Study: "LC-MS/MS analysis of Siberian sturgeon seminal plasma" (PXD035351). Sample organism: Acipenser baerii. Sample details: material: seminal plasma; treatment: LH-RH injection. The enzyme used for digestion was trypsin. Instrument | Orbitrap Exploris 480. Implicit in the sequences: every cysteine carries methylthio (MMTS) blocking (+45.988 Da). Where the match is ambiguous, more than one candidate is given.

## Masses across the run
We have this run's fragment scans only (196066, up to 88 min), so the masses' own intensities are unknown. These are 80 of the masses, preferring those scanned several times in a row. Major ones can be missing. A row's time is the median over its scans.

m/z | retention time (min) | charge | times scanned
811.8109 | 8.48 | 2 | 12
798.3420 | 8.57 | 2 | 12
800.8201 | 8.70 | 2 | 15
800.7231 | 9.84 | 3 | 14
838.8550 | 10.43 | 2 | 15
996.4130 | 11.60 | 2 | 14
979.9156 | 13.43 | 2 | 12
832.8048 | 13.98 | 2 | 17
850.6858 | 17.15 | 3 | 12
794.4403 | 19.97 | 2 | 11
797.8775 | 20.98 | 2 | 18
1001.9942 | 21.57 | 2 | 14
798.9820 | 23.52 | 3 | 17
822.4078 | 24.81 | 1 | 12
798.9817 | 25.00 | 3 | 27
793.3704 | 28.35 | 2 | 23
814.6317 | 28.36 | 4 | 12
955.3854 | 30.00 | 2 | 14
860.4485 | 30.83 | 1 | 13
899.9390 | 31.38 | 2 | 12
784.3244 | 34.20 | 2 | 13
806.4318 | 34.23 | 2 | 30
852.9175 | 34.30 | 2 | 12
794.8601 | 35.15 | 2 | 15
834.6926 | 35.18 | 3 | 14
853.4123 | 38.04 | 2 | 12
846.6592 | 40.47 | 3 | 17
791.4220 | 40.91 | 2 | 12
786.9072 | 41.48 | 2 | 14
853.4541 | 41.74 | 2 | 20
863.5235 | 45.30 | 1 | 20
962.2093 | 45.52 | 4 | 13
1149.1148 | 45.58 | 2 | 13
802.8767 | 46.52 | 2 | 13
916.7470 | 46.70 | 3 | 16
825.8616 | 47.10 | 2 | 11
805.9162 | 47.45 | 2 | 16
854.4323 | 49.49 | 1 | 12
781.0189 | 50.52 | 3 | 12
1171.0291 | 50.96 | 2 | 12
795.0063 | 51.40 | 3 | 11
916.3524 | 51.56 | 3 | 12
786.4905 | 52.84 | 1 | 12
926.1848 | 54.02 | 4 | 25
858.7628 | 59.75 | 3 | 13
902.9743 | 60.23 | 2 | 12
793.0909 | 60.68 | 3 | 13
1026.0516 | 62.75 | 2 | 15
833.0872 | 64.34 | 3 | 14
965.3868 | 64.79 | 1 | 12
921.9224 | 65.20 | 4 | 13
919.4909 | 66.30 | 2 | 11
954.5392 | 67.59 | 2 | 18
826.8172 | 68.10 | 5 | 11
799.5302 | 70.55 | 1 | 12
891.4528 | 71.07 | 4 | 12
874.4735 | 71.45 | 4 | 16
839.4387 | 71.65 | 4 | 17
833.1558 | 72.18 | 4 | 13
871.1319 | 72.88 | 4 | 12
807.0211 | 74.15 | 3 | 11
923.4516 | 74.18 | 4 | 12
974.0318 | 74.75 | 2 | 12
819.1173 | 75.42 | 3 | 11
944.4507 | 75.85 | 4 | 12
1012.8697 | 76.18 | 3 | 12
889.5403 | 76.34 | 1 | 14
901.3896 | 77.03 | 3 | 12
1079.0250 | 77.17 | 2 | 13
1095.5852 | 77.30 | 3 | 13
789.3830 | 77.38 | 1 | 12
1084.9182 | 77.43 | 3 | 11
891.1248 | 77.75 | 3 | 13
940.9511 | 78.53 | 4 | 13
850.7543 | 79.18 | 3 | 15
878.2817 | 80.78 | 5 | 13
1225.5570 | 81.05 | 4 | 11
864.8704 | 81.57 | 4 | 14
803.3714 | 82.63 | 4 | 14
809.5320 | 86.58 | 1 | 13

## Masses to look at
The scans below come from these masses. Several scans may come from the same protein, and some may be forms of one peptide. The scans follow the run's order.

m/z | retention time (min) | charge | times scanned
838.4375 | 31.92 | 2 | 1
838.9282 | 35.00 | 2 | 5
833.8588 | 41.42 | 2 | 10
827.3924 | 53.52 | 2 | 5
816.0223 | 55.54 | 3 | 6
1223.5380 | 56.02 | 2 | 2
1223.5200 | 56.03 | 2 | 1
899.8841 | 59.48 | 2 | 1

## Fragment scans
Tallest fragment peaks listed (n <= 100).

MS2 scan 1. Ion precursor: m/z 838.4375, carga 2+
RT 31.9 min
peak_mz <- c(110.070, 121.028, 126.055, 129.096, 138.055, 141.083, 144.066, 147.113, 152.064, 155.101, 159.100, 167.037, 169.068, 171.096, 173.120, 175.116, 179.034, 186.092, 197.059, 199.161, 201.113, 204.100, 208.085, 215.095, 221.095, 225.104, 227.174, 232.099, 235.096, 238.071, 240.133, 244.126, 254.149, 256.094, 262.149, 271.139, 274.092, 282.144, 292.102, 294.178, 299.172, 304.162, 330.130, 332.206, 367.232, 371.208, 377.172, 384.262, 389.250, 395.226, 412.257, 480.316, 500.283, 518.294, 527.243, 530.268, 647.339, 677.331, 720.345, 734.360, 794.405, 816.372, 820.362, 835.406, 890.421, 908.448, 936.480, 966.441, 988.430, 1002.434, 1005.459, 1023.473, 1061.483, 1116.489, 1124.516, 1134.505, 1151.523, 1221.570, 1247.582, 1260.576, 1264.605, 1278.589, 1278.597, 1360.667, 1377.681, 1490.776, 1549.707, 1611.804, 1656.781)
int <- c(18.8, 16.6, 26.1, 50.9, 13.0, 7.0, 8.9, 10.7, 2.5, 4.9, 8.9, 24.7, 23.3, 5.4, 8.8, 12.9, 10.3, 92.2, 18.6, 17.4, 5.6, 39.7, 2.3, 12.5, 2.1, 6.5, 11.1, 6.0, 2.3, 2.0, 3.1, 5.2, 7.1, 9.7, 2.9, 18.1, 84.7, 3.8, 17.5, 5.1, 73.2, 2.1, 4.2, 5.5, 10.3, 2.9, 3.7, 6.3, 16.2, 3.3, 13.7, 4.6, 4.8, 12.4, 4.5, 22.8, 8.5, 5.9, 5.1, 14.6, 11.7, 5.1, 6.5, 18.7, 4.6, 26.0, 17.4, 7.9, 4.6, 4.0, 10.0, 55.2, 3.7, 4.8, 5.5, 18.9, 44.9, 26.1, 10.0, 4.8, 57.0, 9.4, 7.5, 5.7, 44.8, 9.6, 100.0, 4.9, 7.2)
Assignments: 147.11: y1; 389.25: y4; 518.29: y5; 647.34: y6; 794.41: y7; 908.45: y8; 1151.52: y10; 1264.61: y11; 1377.68: y12; 1490.78: y13; 299.17: b3; 412.26: b4; 500.28: y5-H2O; 890.42: y8-H2O; 1005.46: y9-NH3; 1134.51: y10-NH3; 1247.58: y11-NH3; 1360.67: y12-NH3; 282.14: b3-NH3; 395.23: b4-NH3; 384.26: a4
Top hit: GQLLLENNFEEGKGK
Confidence: secure
Next best: none found

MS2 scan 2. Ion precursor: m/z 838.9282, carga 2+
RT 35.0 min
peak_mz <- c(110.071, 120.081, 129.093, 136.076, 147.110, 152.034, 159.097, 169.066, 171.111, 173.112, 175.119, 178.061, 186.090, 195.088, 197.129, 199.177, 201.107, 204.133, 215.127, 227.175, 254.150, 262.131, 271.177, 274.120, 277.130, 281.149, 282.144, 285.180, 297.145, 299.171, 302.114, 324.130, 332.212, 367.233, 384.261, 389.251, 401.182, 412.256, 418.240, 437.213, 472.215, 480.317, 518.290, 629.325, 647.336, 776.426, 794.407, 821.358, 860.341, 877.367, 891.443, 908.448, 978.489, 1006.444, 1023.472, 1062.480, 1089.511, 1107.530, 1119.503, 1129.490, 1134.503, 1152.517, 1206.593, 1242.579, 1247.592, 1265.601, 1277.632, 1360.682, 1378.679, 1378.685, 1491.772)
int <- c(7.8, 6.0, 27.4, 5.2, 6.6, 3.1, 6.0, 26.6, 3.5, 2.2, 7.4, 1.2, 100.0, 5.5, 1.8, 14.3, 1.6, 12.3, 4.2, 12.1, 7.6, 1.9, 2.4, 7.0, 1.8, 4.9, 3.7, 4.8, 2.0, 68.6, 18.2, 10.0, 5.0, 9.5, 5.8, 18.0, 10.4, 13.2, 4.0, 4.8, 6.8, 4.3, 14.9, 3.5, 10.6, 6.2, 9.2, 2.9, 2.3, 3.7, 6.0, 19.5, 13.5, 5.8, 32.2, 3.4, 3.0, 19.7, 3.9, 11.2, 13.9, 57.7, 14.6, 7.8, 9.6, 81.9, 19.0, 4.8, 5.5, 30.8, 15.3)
Relative to scan 1, this peptide measures about 0.98 Da heavier. The peaks in common include that scan's b3, b4, y4, y5, y6, y7 and y8. Moved by the same mass: that scan's y10 to 1152.52, y11 to 1265.60, y12 to 1378.69, y13 to 1491.77.
Assignments: 204.13: y2; 389.25: y4; 518.29: y5; 647.34: y6; 794.41: y7; 908.45: y8; 1023.47: y9; 1152.52: y10; 1265.60: y11; 1378.69: y12; 1491.77: y13; 186.09: b2; 299.17: b3; 412.26: b4; 629.33: y6-H2O; 1006.44: y9-NH3; 1134.50: y10-H2O; 1247.59: y11-H2O; 1360.68: y12-H2O; 282.14: b3-NH3; 271.18: a3; 384.26: a4; 227.18: internal-LL; 120.08: imm(F)
Top hit: GQLLLEN(+0.98)NFEEGKGK
Confidence: secure
Next best: none found

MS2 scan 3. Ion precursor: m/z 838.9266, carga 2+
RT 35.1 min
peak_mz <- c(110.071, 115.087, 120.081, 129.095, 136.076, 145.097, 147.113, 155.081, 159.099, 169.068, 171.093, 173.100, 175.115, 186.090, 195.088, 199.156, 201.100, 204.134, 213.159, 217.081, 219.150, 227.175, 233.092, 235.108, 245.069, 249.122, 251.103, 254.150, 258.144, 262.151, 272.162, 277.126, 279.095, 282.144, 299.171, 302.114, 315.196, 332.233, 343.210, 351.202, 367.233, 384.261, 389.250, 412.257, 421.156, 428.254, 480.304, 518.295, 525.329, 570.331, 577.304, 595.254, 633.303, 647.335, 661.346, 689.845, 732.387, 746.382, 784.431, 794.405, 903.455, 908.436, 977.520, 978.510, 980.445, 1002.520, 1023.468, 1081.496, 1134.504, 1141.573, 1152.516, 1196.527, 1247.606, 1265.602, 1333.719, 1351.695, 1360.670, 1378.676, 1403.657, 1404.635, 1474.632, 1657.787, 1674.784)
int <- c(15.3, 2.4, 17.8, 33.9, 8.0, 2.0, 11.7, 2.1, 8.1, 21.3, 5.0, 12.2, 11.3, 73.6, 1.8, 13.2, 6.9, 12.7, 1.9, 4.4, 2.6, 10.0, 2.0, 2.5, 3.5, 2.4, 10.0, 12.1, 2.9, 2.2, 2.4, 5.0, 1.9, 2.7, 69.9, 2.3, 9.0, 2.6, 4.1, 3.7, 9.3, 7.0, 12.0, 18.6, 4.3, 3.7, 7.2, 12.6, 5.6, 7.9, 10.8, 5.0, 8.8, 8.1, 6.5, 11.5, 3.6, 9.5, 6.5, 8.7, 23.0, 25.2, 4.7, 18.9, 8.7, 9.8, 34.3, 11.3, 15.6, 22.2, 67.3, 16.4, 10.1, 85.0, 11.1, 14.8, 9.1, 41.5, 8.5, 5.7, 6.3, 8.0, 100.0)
The same precursor as scan 2 and at about the same time. The peaks in common include scan 2's y5, y6, y7, y8, y9, y10, y11 and y12.
Assignments: 147.11: y1; 204.13: y2; 332.23: y3; 389.25: y4; 518.30: y5; 647.34: y6; 794.41: y7; 908.44: y8; 1023.47: y9; 1152.52: y10; 1265.60: y11; 633.30: y11(2+); 1378.68: y12; 689.85: y12(2+); 746.38: y13(2+); 186.09: b2; 299.17: b3; 412.26: b4; 1134.50: y10-H2O; 1247.61: y11-H2O; 1360.67: y12-H2O; 282.14: b3-NH3; 384.26: a4; 227.18: internal-LL; 120.08: imm(F)
Top hit: GQLLLEN(+0.98)NFEEGKGK
Confidence: secure
Next best: none found

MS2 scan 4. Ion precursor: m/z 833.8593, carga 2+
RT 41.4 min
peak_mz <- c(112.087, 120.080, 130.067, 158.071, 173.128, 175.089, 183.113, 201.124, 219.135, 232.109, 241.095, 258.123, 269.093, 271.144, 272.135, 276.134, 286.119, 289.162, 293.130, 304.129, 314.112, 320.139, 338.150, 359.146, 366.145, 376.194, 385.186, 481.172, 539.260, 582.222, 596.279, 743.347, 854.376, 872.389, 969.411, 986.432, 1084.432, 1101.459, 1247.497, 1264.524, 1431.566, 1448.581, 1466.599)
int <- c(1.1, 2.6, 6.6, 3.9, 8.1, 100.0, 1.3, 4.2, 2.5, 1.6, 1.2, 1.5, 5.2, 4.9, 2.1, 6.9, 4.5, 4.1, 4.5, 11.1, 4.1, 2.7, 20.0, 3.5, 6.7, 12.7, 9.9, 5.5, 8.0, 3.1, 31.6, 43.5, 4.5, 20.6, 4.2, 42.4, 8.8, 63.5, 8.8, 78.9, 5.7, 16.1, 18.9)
Assignments: no assignments
Top hit: no peptide assigned

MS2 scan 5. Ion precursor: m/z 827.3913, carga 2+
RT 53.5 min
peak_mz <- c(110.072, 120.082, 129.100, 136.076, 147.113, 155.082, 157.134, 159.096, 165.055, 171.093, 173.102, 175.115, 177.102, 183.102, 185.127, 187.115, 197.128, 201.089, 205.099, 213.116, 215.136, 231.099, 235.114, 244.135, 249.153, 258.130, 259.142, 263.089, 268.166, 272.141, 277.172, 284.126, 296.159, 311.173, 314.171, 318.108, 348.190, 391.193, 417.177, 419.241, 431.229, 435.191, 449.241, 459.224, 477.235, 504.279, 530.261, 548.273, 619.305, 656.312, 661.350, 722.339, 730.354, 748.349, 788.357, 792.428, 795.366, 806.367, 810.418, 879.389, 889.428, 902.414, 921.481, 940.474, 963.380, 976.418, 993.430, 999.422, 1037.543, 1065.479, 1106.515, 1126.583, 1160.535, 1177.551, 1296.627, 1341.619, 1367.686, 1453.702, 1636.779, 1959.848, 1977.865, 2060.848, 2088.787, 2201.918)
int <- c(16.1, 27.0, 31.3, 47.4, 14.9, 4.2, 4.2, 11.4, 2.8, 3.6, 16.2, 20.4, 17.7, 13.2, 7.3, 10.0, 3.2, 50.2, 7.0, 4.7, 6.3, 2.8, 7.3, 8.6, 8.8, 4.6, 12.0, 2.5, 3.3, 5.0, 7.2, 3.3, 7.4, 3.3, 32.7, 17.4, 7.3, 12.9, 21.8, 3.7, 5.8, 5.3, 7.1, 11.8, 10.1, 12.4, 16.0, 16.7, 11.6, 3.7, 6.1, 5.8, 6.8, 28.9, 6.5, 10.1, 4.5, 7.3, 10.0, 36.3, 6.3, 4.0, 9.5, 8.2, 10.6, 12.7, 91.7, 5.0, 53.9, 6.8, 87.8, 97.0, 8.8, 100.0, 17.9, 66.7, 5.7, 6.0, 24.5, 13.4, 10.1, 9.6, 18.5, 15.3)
Assignments: no assignments
Top hit: unknown

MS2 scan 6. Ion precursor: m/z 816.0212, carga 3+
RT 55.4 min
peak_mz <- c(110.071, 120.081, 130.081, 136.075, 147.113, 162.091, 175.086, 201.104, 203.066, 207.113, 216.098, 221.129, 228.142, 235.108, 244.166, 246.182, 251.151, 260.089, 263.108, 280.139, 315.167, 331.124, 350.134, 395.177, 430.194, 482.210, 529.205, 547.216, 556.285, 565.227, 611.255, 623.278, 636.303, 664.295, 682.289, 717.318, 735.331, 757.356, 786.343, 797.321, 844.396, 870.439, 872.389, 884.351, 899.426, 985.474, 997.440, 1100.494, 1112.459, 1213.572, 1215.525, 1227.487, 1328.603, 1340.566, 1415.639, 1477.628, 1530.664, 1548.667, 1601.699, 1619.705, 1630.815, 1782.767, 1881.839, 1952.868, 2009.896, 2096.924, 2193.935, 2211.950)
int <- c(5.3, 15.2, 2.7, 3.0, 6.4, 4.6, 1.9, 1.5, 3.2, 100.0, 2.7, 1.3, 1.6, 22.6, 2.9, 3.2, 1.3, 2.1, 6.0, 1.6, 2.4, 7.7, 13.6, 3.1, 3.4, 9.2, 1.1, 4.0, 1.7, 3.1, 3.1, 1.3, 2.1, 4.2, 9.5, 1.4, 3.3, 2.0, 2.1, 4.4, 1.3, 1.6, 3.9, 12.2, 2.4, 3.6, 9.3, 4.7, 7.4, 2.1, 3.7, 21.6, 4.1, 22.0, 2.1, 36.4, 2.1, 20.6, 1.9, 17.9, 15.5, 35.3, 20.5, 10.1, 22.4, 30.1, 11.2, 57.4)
Assignments: 147.11: y1; 246.18: y2; 395.18: y3; 482.21: y4; 611.26: y5; 682.29: y6; 797.32: y7; 884.35: y8; 997.44: y9; 1112.46: y10; 1227.49: y11; 1340.57: y12; 1477.63: y13; 1548.67: y14; 1619.71: y15; 1782.77: y16; 1881.84: y17; 1952.87: y18; 2009.90: y19; 2096.92: y20; 2211.95: y21; 235.11: b2; 350.13: b3; 565.23: b6; 664.30: b7; 1530.66: y14-H2O; 1601.70: y15-H2O; 2193.94: y21-H2O; 547.22: b6-H2O; 207.11: a2; 636.30: a7; 203.07: internal-DS; 216.10: internal-SGA; 251.15: internal-HL; 260.09: internal-DSG; 280.14: internal-AAH; 315.17: internal-SGAV; 331.12: internal-DSGA; 110.07: imm(H); 120.08: imm(F); 136.08: imm(Y)
Top hit: SFDSGAVYAAHLDN(+0.98)ISDAESCVK
Confidence: secure
Next best: none found

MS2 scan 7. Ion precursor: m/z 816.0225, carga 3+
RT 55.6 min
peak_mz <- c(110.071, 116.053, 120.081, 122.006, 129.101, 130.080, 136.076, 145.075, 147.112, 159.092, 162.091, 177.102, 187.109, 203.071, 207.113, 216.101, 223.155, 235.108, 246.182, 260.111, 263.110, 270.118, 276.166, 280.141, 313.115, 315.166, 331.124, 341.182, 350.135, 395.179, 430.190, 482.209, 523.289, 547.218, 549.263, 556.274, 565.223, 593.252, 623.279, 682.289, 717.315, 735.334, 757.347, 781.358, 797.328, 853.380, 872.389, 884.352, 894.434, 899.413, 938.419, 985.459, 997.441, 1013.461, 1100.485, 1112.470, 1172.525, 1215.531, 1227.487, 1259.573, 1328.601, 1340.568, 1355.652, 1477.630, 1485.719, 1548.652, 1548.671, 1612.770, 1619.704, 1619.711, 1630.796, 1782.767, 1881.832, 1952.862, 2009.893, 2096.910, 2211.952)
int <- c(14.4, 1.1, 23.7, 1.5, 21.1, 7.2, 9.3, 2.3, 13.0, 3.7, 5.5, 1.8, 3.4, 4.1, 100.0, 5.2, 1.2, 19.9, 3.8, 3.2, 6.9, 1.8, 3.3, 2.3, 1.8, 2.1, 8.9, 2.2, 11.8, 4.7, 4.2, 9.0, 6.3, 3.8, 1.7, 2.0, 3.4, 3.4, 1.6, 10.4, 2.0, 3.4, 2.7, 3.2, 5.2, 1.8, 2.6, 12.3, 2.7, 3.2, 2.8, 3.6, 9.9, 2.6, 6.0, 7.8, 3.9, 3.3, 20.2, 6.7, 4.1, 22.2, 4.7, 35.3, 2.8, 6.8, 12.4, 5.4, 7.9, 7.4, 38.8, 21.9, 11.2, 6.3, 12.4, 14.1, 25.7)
Same precursor as scan 6 and at about the same time. Recurring here: that scan's y14, y15, y16, y17, y18, y19, y20 and y21.
Assignments: 147.11: y1; 246.18: y2; 395.18: y3; 482.21: y4; 682.29: y6; 797.33: y7; 884.35: y8; 997.44: y9; 1112.47: y10; 1227.49: y11; 1340.57: y12; 1477.63: y13; 1548.67: y14; 1619.70: y15; 1782.77: y16; 1881.83: y17; 1952.86: y18; 2009.89: y19; 2096.91: y20; 2211.95: y21; 235.11: b2; 350.14: b3; 565.22: b6; 129.10: y1-H2O; 547.22: b6-H2O; 207.11: a2; 280.14: internal-AAH; 315.17: internal-SGAV; 331.12: internal-DSGA; 110.07: imm(H); 120.08: imm(F); 136.08: imm(Y)
Top hit: SFDSGAVYAAHLDN(+0.98)ISDAESCVK
Confidence: secure
Next best: none found

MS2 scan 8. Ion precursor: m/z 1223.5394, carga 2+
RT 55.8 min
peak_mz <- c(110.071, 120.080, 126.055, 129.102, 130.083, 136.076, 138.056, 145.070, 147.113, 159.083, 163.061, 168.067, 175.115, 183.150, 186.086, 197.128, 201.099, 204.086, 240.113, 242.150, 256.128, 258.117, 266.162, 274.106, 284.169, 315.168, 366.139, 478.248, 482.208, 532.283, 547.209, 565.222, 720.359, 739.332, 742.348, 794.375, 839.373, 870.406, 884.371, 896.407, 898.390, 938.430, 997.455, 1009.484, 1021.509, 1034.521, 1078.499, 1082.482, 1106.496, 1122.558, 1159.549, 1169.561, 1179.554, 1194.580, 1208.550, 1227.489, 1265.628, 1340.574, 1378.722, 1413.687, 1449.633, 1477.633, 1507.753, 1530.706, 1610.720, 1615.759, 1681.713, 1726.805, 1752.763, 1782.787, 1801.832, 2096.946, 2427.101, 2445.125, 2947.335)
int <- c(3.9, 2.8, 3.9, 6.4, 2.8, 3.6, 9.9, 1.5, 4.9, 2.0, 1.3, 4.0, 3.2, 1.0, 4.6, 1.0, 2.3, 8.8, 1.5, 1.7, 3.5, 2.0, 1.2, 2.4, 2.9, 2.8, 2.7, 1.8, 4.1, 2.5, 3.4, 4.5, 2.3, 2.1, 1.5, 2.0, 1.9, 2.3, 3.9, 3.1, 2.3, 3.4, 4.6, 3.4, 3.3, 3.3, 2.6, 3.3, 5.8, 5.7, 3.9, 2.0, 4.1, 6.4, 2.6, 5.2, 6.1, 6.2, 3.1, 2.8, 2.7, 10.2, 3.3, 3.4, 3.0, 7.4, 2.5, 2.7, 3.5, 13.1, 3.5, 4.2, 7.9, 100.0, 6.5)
The same neutral mass as scan 7, at another charge and at about the same time. Shared peaks include scan 7's b6, y1, y4, y11, y12, y13, y16 and y20.
Assignments: 147.11: y1; 482.21: y4; 1227.49: y11; 1340.57: y12; 1477.63: y13; 739.33: y13(2+); 1782.79: y16; 2096.95: y20; 565.22: b6; 898.39: b9; 1106.50: b11; 1449.63: b14; 129.10: y1-H2O; 547.21: b6-H2O; 870.41: a9; 1078.50: a11; 274.11: internal-SDA; 315.17: internal-SGAV; 110.07: imm(H); 120.08: imm(F); 136.08: imm(Y)
Top hit: SFDSGAVYAAHLDN(+0.98)ISDAESCVK
Confidence: probable
Next best: none found

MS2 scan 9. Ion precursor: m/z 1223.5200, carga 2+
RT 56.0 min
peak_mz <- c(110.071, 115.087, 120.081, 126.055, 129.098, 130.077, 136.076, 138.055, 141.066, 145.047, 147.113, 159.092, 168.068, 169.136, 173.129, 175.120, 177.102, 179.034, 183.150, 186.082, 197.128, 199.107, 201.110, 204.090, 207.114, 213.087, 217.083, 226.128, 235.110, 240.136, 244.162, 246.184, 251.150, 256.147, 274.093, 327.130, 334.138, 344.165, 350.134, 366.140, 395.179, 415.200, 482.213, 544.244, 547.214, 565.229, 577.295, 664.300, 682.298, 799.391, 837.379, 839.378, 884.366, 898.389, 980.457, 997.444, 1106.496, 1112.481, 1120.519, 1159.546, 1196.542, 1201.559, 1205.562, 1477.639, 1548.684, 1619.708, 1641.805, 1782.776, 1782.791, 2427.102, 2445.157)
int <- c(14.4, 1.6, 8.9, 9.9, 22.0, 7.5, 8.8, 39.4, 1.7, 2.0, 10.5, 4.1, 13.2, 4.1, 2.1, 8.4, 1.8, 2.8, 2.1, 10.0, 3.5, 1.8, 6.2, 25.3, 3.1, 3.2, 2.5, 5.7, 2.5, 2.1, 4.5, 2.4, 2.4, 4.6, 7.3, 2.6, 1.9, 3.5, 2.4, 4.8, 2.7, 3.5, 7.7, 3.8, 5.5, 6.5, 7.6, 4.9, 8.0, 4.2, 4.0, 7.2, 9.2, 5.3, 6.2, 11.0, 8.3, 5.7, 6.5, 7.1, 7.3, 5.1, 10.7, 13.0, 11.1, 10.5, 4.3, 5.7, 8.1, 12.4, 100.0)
The same neutral mass as scan 6, in a different charge state. The peaks in common include that scan's y6, y8, y9, y10, y13, y14, y15 and y16.
Assignments: 147.11: y1; 246.18: y2; 395.18: y3; 482.21: y4; 682.30: y6; 884.37: y8; 997.44: y9; 1112.48: y10; 1477.64: y13; 1548.68: y14; 1619.71: y15; 1782.78: y16; 235.11: b2; 350.13: b3; 565.23: b6; 664.30: b7; 898.39: b9; 1106.50: b11; 547.21: b6-H2O; 1201.56: b12-H2O; 207.11: a2; 110.07: imm(H); 120.08: imm(F); 136.08: imm(Y)
Top hit: SFDSGAVYAAHLDN(+0.98)ISDAESCVK
Confidence: secure
Next best: none found

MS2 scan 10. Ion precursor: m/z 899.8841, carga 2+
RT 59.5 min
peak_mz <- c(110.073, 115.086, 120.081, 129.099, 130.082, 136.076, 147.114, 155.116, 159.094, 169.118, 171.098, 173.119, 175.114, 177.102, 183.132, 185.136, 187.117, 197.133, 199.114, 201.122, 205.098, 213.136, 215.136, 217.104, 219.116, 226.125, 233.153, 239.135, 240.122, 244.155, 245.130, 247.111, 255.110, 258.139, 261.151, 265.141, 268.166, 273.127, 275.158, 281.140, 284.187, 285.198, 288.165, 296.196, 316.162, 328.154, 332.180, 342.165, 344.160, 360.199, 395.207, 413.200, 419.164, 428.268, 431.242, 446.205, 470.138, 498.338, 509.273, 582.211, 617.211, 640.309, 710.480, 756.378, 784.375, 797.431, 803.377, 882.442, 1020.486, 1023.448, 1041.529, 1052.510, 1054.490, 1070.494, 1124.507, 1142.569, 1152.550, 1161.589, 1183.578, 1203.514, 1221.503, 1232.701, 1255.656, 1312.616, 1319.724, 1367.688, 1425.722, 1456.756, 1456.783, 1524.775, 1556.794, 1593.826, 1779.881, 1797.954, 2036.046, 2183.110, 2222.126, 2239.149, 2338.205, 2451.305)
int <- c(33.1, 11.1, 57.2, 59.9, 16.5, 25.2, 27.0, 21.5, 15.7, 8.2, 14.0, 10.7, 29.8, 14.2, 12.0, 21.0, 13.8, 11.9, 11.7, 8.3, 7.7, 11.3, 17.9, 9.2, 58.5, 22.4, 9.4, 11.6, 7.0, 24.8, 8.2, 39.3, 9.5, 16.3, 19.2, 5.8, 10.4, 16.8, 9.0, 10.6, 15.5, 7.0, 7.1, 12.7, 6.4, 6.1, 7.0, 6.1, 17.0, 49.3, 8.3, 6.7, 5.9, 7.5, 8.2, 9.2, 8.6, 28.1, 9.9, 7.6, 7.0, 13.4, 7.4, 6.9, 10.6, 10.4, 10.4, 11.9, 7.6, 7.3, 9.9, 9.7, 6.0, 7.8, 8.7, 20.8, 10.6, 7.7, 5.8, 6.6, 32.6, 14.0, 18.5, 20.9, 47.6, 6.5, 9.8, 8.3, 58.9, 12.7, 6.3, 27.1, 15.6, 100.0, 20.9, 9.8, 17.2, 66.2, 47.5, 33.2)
Assignments: 147.11: y1; 261.15: y2; 509.27: y4; 640.31: y5; 803.38: y6; 1221.50: y10; 344.16: b4; 1203.51: y10-H2O; 255.11: b3-H2O; 316.16: a4; 120.08: imm(F); 136.08: imm(Y)
Top hit: GTNAFSPTCAYMTFNK
Confidence: probable
Next best: none found

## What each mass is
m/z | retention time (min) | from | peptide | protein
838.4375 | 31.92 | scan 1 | GQLLLENNFEEGKGK | Semaphorin-4E (A0A444UT15)
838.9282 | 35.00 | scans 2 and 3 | GQLLLEN(+0.98)NFEEGKGK | Semaphorin-4E (A0A444UT15)
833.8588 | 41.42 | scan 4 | not assigned | -
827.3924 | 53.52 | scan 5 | not assigned | -
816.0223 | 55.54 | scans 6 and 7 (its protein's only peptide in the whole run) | SFDSGAVYAAHLDN(+0.98)ISDAESCVK | mig-6 (rests on one peptide)
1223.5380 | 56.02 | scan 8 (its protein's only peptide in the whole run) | SFDSGAVYAAHLDN(+0.98)ISDAESCVK | mig-6 (rests on one peptide)
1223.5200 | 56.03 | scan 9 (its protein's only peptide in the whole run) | SFDSGAVYAAHLDN(+0.98)ISDAESCVK | mig-6 (rests on one peptide)
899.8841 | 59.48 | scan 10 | GTNAFSPTCAYMTFNK | Semaphorin-4E (A0A444UT15)

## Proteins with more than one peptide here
- Scans 1, 2, 3 and 10: 2 peptides of Semaphorin-4E (EOD39_21304, A0A444UT15, Acipenser ruthenus). These scans cover residues 231-261 of its 372 residues.